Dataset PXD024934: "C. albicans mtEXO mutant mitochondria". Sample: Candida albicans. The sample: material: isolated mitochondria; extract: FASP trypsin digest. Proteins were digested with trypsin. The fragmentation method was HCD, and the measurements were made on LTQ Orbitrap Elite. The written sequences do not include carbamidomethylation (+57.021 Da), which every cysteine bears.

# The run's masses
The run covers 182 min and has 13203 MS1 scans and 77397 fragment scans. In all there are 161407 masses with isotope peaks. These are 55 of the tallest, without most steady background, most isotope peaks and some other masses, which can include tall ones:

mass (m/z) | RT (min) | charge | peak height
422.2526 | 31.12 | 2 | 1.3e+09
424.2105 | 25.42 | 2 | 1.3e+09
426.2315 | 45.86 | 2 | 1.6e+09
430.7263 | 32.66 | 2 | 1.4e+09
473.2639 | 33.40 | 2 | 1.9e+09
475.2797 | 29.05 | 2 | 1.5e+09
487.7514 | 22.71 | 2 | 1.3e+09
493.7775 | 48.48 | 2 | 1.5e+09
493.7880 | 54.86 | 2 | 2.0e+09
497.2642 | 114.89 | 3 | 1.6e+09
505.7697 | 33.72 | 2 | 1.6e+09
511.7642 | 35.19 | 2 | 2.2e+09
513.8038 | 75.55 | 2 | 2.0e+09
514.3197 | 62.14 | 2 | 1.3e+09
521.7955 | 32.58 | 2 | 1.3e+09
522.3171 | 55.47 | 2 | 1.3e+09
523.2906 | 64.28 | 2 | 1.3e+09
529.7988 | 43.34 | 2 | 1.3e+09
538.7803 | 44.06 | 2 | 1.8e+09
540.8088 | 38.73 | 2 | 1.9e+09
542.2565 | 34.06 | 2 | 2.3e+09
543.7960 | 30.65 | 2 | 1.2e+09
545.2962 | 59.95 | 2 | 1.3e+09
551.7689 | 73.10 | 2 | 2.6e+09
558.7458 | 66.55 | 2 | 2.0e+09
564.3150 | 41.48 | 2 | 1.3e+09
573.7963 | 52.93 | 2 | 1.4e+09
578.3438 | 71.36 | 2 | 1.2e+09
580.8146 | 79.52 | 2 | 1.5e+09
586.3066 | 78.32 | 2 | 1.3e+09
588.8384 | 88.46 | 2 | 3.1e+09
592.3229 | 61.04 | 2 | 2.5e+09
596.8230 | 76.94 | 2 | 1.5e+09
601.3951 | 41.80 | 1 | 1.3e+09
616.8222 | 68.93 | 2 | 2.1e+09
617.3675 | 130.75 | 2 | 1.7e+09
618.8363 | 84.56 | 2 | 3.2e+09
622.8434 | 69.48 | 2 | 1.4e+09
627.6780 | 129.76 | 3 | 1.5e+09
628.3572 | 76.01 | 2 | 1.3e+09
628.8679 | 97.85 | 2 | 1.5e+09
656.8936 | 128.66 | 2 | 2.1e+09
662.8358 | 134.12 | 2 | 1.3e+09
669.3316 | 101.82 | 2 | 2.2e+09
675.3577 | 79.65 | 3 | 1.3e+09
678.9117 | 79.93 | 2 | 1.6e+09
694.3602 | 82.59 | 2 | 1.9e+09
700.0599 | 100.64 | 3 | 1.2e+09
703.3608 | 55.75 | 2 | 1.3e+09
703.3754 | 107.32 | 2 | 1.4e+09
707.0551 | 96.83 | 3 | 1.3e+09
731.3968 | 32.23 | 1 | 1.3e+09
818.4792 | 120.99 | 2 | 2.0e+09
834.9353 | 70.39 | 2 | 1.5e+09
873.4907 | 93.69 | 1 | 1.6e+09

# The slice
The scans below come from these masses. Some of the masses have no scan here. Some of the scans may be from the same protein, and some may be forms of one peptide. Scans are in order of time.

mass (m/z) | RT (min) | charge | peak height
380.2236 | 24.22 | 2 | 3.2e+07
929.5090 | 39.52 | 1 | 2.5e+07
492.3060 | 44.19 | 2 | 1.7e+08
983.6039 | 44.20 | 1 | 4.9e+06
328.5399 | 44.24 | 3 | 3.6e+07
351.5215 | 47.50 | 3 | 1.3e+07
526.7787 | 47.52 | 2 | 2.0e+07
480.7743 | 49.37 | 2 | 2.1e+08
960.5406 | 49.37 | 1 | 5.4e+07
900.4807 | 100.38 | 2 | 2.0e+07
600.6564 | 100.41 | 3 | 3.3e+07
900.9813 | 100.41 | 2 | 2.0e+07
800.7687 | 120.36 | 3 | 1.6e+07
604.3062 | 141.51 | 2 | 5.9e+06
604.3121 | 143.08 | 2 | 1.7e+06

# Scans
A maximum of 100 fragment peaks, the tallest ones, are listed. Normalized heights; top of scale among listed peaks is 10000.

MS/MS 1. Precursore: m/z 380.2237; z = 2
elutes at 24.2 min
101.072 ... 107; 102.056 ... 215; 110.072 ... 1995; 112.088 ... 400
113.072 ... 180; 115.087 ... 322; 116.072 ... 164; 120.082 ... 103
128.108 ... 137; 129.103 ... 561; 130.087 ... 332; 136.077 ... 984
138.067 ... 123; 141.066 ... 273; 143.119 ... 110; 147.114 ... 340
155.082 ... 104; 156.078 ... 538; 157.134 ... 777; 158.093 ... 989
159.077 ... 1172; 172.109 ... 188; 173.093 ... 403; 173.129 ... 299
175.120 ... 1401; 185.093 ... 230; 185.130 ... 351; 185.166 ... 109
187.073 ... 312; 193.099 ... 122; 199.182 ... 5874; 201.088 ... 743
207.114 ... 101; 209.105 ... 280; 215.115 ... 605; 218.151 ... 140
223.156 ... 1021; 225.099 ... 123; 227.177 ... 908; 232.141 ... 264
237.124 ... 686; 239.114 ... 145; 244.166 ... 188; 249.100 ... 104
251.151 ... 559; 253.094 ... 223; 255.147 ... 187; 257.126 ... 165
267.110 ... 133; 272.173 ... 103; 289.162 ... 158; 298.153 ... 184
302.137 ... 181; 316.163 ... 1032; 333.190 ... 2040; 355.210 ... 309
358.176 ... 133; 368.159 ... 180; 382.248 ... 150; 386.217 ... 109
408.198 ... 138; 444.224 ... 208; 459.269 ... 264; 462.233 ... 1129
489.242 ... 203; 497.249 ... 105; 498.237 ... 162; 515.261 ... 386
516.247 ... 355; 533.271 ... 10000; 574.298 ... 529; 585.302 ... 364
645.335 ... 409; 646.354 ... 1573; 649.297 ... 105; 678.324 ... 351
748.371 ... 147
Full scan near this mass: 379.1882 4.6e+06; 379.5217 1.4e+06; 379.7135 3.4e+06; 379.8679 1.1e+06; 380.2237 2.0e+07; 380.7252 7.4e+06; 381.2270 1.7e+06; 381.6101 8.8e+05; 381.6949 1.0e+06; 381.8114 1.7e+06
Peak assignments:
175.120: y1
232.141: y2
333.190: y3
462.233: y4
533.271: y5
646.354: y6
227.177: b2
158.093: y1-17
215.115: y2-17
316.163: y3-17
444.224: y4-18
515.261: y5-18
516.247: y5-17
199.182: a2
141.066: internal TG-18
157.134: internal IA-28
159.077: internal TG
173.093: internal AE-28
185.130: internal IA
201.088: internal AE
302.137: internal AET
102.056: Imm-E
112.088: Imm-R-17
Putative peptide: LIAETGR
Probability correct: 0.99
From: Mitochondrial 54S ribosomal protein YmL3 (MRPL3, Q5A798)

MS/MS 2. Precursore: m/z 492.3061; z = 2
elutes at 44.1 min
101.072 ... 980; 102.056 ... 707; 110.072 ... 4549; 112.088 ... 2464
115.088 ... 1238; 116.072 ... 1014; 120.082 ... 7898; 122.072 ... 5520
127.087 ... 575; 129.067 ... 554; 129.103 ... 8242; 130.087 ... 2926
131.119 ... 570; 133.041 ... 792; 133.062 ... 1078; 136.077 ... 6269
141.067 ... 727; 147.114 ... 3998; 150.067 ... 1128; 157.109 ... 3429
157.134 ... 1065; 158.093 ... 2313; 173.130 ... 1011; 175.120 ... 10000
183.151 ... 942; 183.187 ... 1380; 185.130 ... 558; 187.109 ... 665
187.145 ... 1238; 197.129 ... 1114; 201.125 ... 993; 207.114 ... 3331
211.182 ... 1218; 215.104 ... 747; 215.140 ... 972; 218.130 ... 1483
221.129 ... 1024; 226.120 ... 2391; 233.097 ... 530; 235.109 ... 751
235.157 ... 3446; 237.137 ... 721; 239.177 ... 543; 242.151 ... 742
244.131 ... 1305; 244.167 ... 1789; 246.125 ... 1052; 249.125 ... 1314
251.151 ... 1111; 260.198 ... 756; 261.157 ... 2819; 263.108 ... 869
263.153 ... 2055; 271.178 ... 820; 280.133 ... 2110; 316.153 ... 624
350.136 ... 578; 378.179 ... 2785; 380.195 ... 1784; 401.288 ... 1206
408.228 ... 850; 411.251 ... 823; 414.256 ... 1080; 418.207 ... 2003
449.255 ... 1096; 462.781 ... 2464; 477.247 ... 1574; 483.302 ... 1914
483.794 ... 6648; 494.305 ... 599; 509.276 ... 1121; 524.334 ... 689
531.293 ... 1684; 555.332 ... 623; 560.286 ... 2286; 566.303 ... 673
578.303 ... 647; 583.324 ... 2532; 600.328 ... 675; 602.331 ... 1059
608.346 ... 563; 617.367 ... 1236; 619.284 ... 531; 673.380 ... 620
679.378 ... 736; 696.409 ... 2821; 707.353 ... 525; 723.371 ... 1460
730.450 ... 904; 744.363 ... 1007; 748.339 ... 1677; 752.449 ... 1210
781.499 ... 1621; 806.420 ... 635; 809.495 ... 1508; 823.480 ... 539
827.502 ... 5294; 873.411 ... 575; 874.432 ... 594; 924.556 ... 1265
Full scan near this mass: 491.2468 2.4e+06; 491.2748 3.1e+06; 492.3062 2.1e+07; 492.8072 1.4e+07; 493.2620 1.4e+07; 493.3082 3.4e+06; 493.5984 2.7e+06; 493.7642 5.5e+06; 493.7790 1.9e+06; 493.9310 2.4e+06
Peak assignments:
175.120: y1
401.288: y3
617.367: y5
730.450: y6
827.502: y7
414.256: y7^2
583.324: b5
696.409: b6
809.495: b7
157.109: y1-18
158.093: y1-17
271.178: y2-17
237.137: b2-17
566.303: b5-17
679.378: b6-17
555.332: a5
781.499: a7
483.302: precursor-18^2
483.794: precursor-17^2
102.056: Imm-E
112.088: Imm-R-17
Putative peptide: RPISELIR
Probability correct: 0.99
From: Mitochondrial 54S ribosomal protein YmL3 (MRPL3, Q5A798)

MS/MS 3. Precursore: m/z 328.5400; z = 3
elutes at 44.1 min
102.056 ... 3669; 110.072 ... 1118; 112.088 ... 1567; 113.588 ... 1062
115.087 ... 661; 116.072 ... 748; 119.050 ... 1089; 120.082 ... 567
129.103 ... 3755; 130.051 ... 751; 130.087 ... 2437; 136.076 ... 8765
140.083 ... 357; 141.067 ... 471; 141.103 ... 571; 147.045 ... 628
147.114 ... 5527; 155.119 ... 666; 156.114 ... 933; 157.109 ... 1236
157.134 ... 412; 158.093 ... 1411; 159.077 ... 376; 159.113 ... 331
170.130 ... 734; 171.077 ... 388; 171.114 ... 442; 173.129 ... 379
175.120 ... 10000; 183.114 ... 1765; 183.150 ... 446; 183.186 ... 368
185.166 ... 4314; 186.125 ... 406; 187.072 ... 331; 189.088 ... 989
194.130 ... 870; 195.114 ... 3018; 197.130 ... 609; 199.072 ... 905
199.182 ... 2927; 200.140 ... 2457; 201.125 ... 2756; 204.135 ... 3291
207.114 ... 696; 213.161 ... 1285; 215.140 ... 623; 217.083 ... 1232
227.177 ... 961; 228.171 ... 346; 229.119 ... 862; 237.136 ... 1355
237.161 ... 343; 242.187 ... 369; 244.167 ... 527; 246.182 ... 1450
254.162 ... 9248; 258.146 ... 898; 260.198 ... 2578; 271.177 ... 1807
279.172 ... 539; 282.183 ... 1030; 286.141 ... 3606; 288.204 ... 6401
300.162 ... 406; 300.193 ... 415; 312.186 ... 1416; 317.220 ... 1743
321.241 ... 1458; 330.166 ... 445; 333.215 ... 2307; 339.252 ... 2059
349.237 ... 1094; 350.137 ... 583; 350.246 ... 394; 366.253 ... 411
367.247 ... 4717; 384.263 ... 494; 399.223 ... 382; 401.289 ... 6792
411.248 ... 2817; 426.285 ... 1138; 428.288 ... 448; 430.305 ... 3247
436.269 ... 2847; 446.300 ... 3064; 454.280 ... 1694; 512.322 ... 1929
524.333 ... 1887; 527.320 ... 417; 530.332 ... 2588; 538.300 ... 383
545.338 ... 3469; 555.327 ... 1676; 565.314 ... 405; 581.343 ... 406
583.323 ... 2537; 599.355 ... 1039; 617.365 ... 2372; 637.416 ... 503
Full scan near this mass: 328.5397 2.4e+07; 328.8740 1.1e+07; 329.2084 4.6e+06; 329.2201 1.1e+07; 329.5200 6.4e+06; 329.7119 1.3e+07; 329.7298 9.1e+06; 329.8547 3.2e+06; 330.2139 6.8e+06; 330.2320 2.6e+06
The same neutral mass as scan 2, at another charge and at about the same time. The peaks in common include scan 2's b5, y1, y3 and y5.
Peak assignments:
175.120: y1
288.204: y2
401.289: y3
530.332: y4
617.365: y5
254.162: b2
367.247: b3
454.280: b4
583.323: b5
157.109: y1-18
158.093: y1-17
271.177: y2-17
384.263: y3-17
512.322: y4-18
599.355: y5-18
237.136: b2-17
349.237: b3-18
436.269: b4-18
565.314: b5-18
339.252: a3
426.285: a4
555.327: a5
330.166: internal ISE
102.056: Imm-E
112.088: Imm-R-17
Putative peptide: RPISELIR
Probability correct: 0.99
From: Mitochondrial 54S ribosomal protein YmL3 (MRPL3, Q5A798)

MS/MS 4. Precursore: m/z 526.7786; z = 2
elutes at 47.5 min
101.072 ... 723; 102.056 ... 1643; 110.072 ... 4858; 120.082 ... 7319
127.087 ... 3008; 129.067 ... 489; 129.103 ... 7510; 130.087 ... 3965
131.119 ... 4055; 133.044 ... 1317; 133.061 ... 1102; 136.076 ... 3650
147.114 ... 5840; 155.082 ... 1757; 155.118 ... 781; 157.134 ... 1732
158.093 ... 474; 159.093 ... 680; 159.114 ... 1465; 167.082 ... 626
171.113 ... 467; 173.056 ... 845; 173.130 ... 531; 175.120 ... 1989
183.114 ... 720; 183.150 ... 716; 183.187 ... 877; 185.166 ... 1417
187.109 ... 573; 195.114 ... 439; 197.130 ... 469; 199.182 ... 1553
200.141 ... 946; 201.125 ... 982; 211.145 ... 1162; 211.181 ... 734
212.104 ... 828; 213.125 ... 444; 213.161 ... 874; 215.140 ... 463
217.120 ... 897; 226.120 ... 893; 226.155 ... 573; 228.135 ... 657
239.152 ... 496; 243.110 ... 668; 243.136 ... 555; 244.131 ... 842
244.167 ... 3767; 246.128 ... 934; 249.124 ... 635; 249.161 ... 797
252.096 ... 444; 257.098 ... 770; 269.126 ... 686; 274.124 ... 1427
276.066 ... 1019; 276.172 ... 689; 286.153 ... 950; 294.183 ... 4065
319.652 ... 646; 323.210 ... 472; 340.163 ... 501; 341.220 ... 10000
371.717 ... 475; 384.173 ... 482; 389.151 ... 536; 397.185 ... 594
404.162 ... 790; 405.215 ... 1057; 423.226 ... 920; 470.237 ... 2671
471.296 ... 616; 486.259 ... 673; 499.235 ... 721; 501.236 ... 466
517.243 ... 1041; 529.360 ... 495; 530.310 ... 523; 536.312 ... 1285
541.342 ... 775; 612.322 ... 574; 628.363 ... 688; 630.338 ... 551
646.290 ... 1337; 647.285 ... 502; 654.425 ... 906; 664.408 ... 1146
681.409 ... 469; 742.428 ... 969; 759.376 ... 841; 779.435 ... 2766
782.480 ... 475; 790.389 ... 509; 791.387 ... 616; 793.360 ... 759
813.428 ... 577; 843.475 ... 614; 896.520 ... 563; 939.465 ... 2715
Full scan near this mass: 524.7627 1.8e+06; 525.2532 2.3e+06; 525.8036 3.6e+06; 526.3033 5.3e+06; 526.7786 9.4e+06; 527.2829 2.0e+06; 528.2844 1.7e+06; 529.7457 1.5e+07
Peak assignments:
147.114: y1
294.183: y2
423.226: y3
536.312: y4
664.408: y5
779.435: y6
939.465: y7
470.237: y7^2
274.124: b2
389.151: b3
517.243: b4
630.338: b5
759.376: b6
129.103: y1-18
130.087: y1-17
276.172: y2-18
405.215: y3-18
499.235: b4-18
612.322: b5-18
246.128: a2
404.162: internal CDK
486.259: internal DKLE
102.056: Imm-E
120.082: Imm-F
133.044: Imm-C(cam)
Putative peptide: LCDKLEFK
Probability correct: 0.99
From: Mitochondrial 54S ribosomal protein YmL3 (MRPL3, Q5A798)

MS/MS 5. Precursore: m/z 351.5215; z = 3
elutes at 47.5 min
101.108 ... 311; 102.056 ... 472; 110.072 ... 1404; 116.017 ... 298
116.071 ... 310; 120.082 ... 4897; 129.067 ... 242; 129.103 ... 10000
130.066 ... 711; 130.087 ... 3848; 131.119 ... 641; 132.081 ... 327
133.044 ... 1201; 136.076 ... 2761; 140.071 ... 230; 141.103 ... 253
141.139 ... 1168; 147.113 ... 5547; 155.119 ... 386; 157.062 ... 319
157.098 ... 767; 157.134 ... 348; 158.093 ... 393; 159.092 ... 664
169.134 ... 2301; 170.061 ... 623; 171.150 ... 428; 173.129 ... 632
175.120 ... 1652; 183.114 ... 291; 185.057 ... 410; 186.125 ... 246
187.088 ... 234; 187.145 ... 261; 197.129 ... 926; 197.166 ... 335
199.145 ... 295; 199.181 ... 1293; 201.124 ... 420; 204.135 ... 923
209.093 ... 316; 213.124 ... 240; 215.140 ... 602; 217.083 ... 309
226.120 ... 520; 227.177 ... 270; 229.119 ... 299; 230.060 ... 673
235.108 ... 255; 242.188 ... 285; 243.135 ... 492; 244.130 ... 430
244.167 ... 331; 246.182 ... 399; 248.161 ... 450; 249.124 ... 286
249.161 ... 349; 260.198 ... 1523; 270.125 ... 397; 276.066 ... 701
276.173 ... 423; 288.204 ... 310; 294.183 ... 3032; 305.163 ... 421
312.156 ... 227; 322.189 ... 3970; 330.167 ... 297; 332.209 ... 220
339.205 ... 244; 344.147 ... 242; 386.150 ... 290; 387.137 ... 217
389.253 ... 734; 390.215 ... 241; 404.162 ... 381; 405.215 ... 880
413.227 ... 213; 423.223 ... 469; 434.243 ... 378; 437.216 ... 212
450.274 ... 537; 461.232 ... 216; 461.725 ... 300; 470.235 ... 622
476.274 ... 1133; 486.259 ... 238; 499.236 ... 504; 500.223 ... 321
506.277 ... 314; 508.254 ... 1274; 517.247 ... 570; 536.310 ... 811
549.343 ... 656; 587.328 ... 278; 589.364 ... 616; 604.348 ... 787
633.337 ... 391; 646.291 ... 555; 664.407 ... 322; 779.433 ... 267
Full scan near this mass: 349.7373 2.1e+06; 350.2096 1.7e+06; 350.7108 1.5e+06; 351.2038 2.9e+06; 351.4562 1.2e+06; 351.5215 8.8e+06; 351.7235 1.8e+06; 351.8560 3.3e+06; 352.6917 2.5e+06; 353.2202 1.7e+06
Same neutral mass as scan 4, in a different charge state and at about the same time. Shared peaks include that scan's b4, y1, y2, y3, y4, y5, y6 and y7^2.
Peak assignments:
147.113: y1
294.183: y2
423.223: y3
536.310: y4
664.407: y5
779.433: y6
470.235: y7^2
517.247: b4
129.103: y1-18
130.087: y1-17
276.173: y2-18
405.215: y3-18
461.232: y7-18^2
461.725: y7-17^2
499.236: b4-18
500.223: b4-17
404.162: internal CDK
486.259: internal DKLE
101.108: Imm-K
102.056: Imm-E
120.082: Imm-F
133.044: Imm-C(cam)
Putative peptide: LCDKLEFK
Probability correct: 0.99
From: Mitochondrial 54S ribosomal protein YmL3 (MRPL3, Q5A798)

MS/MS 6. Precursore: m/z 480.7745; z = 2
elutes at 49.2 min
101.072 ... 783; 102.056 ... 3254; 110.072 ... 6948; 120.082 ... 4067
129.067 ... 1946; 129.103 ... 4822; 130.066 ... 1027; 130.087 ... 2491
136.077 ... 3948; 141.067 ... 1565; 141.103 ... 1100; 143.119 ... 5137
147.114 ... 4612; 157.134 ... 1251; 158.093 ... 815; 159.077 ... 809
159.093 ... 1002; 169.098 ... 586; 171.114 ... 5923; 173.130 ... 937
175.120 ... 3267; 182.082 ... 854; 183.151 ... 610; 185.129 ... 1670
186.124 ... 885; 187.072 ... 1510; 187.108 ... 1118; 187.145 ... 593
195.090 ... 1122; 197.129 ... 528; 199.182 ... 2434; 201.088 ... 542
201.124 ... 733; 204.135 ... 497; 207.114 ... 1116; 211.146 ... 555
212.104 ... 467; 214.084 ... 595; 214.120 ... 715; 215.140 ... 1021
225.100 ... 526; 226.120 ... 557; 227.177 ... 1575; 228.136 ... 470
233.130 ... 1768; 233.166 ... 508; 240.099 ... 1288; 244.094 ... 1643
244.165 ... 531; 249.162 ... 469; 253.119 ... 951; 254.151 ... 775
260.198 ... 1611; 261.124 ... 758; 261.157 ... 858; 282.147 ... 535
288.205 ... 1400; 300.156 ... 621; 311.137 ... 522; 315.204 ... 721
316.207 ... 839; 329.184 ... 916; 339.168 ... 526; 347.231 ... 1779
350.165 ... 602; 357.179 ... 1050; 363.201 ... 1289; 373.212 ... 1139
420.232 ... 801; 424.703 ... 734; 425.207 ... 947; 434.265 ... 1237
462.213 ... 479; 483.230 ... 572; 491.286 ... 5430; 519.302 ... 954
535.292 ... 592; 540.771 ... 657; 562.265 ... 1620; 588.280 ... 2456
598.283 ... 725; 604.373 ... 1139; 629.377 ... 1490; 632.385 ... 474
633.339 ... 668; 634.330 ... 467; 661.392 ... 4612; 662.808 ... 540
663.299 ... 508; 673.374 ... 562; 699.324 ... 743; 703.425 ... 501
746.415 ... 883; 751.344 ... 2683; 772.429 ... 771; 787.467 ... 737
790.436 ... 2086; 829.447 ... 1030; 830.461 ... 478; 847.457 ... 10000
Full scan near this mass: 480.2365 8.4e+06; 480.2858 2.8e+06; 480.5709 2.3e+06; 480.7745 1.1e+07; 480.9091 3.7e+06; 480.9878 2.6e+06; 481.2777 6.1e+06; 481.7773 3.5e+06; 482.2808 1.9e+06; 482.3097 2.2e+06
Peak assignments:
147.114: y1
260.198: y2
347.231: y3
434.265: y4
491.286: y5
604.373: y6
661.392: y7
790.436: y8
847.457: y9
171.114: b2
300.156: b3
357.179: b4
129.103: y1-18
130.087: y1-17
772.429: y8-18
829.447: y9-18
282.147: b3-18
339.168: b4-18
143.119: a2
329.184: a4
228.136: internal GIG
244.094: internal GEG
102.056: Imm-E
Putative peptide: IGEGIGSSLK
Probability correct: 0.99
From: Mitochondrial 54S ribosomal protein YmL3 (MRPL3, Q5A798)

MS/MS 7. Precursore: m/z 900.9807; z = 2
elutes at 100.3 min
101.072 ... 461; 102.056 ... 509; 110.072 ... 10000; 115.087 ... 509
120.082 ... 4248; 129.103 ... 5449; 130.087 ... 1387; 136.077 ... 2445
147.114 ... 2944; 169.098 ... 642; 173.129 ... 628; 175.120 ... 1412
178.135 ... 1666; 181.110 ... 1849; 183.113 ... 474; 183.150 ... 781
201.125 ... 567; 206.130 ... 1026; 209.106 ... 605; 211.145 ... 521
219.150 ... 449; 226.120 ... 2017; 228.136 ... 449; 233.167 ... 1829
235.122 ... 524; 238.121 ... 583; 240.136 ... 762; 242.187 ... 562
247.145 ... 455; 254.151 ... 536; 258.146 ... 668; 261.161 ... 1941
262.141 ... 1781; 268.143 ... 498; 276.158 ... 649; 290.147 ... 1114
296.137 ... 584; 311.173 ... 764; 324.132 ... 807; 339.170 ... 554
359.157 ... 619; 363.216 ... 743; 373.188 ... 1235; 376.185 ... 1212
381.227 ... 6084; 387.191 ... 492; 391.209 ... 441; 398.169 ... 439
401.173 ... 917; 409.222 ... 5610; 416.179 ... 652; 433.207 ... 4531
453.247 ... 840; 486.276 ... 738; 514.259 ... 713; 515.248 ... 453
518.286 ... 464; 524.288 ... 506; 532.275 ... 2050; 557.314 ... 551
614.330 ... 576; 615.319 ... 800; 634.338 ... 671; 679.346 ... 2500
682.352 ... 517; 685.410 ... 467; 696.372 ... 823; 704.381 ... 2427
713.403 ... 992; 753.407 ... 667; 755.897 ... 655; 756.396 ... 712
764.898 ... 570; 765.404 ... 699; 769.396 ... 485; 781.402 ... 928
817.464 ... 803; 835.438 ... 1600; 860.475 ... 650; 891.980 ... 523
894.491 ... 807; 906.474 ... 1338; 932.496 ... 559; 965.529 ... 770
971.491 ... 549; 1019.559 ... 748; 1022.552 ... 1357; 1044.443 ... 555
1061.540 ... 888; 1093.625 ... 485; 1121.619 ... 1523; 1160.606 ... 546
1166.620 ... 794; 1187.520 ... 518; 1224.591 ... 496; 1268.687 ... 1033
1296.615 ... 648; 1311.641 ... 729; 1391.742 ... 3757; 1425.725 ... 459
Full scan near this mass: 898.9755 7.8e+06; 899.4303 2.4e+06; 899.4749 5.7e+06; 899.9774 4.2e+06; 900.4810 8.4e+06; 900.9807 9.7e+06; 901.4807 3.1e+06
Peak assignments:
147.114: y1
262.141: y2
376.185: y3
433.207: y4
532.275: y5
679.346: y6
835.438: y8
906.474: y9
1019.559: y10
1166.620: y11
1391.742: y13
696.372: y13^2
764.898: y14^2
201.125: b2
409.222: b4
634.338: b6
781.402: b7
894.491: b8
965.529: b9
1022.552: b10
1121.619: b11
1268.687: b12
129.103: y1-18
130.087: y1-17
359.157: y3-17
416.179: y4-17
515.248: y5-17
755.897: y14-18^2
756.396: y14-17^2
183.113: b2-18
254.151: b3-18
391.209: b4-18
704.381: b14-17^2
173.129: a2
381.227: a4
753.407: a7
1093.625: a11
181.110: internal AH-28
209.106: internal AH
219.150: internal VF-28
226.120: internal PQ
228.136: internal AGV
233.167: internal FL-28
235.122: internal HP
247.145: internal VF
261.161: internal FL
296.137: internal SAH
373.188: internal PQF
486.276: internal PQFL
557.314: internal PQFLA
614.330: internal PQFLAG
101.072: Imm-Q
110.072: Imm-H
120.082: Imm-F
765.404: y14^2 13C
Putative peptide: LSAHPQFLAGVFVGNDK at M+1
Probability correct: 0.99
From: Mitochondrial 54S ribosomal protein YmL3 (MRPL3, Q5A798)

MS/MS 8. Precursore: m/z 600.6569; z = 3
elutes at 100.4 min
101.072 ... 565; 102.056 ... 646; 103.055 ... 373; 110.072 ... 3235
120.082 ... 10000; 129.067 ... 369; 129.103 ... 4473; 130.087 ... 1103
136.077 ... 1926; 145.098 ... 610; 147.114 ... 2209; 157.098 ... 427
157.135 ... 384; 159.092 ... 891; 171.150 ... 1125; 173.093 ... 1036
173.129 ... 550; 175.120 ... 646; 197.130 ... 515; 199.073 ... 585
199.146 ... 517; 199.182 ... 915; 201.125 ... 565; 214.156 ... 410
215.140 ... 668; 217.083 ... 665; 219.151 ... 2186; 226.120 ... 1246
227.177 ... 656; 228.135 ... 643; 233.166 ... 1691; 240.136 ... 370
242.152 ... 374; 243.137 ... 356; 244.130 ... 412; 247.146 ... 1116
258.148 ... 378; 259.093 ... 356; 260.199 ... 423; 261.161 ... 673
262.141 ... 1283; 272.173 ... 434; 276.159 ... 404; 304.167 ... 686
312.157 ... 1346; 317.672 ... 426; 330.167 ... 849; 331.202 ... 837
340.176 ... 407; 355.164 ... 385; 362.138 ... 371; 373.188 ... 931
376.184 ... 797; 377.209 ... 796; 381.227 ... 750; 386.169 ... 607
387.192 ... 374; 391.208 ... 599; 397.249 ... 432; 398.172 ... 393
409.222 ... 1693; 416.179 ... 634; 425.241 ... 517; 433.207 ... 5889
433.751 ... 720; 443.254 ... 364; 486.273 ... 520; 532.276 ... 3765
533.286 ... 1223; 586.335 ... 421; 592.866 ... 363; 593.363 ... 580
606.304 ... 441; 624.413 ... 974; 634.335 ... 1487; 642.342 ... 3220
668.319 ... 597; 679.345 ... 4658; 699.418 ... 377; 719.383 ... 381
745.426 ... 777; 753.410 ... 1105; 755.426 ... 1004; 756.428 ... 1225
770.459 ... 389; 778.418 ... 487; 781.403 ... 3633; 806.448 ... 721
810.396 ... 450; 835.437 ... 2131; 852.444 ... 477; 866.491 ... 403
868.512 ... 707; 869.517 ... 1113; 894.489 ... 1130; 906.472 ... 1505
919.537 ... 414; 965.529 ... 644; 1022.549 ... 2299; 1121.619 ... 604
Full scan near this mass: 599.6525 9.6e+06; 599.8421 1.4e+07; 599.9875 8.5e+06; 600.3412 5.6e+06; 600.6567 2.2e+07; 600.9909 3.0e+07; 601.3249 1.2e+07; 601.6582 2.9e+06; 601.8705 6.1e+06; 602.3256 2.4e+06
Peak assignments:
147.114: y1
262.141: y2
376.184: y3
433.207: y4
532.276: y5
679.345: y6
340.176: y6^2
778.418: y7
835.437: y8
906.472: y9
201.125: b2
409.222: b4
634.335: b6
317.672: b6^2
781.403: b7
391.208: b7^2
894.489: b8
965.529: b9
1022.549: b10
1121.619: b11
129.103: y1-18
130.087: y1-17
244.130: y2-18
416.179: y4-17
173.129: a2
381.227: a4
753.410: a7
866.491: a8
129.067: internal AG
157.098: internal GV
219.151: internal VF-28
226.120: internal PQ
228.135: internal AGV
233.166: internal FL-28
242.152: internal LAG
247.146: internal VF
261.161: internal FL
304.167: internal GVF
373.188: internal PQF
386.169: internal VGND
486.273: internal PQFL
101.072: Imm-Q
110.072: Imm-H
120.082: Imm-F
Putative peptide: LSAHPQFLAGVFVGNDK
Probability correct: 0.99
From: Mitochondrial 54S ribosomal protein YmL3 (MRPL3, Q5A798)

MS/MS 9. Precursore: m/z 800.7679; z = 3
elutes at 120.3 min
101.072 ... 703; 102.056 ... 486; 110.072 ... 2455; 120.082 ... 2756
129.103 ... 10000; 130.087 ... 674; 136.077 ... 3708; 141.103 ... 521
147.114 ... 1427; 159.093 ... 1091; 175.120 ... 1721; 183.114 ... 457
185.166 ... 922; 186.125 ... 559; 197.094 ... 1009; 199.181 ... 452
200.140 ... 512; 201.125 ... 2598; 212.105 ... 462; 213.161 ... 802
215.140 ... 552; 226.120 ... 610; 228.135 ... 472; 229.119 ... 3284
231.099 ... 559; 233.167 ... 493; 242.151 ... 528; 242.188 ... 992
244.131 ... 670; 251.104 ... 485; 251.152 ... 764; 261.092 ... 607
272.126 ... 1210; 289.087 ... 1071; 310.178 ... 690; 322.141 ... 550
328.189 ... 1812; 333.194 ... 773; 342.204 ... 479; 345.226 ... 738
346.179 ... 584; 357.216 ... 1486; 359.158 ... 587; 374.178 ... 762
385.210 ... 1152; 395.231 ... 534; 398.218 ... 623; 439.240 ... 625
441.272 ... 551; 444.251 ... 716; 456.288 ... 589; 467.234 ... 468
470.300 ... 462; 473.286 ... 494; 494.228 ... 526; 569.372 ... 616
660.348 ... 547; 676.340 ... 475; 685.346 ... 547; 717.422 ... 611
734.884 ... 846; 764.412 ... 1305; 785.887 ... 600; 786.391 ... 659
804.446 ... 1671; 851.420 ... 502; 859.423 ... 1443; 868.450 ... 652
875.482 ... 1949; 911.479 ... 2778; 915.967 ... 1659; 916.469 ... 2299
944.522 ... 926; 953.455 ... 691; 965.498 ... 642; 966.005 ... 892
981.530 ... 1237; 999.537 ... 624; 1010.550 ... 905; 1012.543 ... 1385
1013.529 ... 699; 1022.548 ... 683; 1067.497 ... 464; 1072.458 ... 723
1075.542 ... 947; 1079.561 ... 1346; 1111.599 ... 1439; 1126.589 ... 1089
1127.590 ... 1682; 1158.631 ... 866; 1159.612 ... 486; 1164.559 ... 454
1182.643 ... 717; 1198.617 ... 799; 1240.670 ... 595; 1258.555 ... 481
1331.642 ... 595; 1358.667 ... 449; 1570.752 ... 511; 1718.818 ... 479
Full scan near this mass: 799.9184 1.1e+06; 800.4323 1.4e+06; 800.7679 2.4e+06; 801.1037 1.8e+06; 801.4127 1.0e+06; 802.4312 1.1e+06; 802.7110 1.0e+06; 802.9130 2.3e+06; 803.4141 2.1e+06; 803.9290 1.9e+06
Peak assignments: no ion series assigned
Putative peptide: not identified

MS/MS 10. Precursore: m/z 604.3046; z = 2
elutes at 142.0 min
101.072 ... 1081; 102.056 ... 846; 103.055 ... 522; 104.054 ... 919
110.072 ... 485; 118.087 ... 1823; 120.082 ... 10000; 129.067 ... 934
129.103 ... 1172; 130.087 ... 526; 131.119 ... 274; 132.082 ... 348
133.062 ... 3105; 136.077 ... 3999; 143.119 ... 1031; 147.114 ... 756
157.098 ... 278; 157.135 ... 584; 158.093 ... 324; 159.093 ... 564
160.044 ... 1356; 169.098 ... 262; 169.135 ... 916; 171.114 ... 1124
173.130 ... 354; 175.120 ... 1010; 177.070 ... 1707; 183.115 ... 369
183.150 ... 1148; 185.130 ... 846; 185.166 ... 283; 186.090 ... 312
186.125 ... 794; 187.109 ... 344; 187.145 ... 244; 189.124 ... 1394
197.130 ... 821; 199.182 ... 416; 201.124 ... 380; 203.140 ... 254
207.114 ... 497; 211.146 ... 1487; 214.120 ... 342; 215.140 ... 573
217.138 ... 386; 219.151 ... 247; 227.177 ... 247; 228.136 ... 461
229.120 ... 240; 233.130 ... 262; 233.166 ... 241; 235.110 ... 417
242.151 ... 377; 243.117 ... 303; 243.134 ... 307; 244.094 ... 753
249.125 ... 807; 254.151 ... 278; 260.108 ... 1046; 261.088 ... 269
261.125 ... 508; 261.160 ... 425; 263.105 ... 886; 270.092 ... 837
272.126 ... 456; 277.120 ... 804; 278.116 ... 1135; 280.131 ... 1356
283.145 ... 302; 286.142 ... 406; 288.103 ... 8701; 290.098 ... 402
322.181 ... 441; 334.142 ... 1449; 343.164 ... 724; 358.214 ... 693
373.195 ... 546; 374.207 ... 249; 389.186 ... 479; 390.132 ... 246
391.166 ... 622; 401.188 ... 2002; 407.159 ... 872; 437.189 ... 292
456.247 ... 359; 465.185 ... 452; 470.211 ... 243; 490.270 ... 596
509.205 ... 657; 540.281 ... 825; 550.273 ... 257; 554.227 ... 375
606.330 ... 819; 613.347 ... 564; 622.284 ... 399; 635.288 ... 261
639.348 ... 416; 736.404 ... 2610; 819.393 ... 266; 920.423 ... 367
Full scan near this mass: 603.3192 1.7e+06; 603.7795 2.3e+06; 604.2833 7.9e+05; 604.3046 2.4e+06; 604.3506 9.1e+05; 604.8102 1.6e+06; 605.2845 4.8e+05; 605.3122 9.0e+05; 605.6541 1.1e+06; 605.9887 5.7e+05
Peak assignments:
118.087: y1
189.124: y2
277.120: b2
334.142: b3
465.185: b4
635.288: b6
920.423: b9
171.114: y2-18
249.125: a2
437.189: a4
228.136: internal GLG
272.126: internal GDV
286.142: internal LGD
343.164: internal GLGD
102.056: Imm-E
104.054: Imm-M
120.082: Imm-F
Putative peptide: FEGMIGLGDVAV
Probability correct: 0.70
From: Mitochondrial 54S ribosomal protein YmL3 (MRPL3, Q5A798), if the peptide is right

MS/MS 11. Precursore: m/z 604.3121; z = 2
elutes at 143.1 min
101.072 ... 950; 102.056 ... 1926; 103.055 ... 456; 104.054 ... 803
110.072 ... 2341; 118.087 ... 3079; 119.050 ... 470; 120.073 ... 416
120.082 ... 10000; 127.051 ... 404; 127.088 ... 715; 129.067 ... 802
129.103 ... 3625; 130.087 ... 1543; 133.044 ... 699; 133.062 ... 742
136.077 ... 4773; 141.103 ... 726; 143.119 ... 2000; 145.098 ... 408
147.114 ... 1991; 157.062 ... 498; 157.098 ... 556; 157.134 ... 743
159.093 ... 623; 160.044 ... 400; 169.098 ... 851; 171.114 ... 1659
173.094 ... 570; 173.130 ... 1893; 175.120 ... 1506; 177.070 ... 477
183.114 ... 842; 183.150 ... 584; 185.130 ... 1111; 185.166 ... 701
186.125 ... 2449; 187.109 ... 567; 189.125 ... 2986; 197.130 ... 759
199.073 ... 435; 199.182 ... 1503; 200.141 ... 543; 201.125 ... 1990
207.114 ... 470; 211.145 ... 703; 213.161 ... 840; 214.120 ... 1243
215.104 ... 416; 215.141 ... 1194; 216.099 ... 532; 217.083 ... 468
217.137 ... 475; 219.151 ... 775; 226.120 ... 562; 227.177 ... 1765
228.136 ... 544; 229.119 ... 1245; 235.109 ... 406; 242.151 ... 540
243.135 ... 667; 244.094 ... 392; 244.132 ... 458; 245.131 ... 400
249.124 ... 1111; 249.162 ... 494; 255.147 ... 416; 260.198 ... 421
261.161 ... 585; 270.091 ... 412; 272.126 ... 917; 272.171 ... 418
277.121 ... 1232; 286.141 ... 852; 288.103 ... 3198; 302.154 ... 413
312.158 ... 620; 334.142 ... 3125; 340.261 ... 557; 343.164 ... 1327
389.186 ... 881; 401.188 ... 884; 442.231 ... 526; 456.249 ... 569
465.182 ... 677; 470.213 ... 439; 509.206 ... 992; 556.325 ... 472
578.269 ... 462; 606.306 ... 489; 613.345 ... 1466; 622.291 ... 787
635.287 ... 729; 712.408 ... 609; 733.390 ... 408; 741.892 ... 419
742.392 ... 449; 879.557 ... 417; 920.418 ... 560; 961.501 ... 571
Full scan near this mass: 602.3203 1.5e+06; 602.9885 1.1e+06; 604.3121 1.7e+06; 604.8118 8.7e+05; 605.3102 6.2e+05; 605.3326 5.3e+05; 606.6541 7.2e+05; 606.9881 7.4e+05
Peak assignments:
118.087: y1
189.125: y2
277.121: b2
334.142: b3
465.182: b4
578.269: b5
635.287: b6
920.418: b9
171.114: y2-18
442.231: y5-18
249.124: a2
228.136: internal GLG
272.126: internal GDV
286.141: internal LGD
302.154: internal GMI
343.164: internal GLGD
102.056: Imm-E
104.054: Imm-M
120.082: Imm-F
Putative peptide: FEGMIGLGDVAV
Probability correct: 0.90
From: Mitochondrial 54S ribosomal protein YmL3 (MRPL3, Q5A798)

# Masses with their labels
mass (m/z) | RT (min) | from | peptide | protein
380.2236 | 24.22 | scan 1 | LIAETGR | MRPL3
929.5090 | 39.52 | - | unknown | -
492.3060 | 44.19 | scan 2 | RPISELIR | MRPL3
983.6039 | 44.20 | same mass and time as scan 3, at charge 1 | RPISELIR | MRPL3
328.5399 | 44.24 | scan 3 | RPISELIR | MRPL3
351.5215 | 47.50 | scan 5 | LCDKLEFK | MRPL3
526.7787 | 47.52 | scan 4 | LCDKLEFK | MRPL3
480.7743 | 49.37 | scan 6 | IGEGIGSSLK | MRPL3
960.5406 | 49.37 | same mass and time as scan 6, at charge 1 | IGEGIGSSLK | MRPL3
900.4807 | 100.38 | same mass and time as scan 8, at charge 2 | LSAHPQFLAGVFVGNDK | MRPL3
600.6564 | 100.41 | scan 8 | LSAHPQFLAGVFVGNDK | MRPL3
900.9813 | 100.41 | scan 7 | LSAHPQFLAGVFVGNDK at M+1 | MRPL3
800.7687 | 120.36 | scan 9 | unknown | -
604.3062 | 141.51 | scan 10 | FEGMIGLGDVAV (uncertain) | MRPL3, if the peptide is right
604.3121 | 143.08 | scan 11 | FEGMIGLGDVAV | MRPL3

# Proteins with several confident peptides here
- Scans 1, 2, 3, 4, 5, 6, 7, 8 and 11: 6 peptides of Mitochondrial 54S ribosomal protein YmL3 (MRPL3, Q5A798). These scans cover residues 300-315, 322-355 and 393-404 of its 404 residues. Scan 10 may belong here too.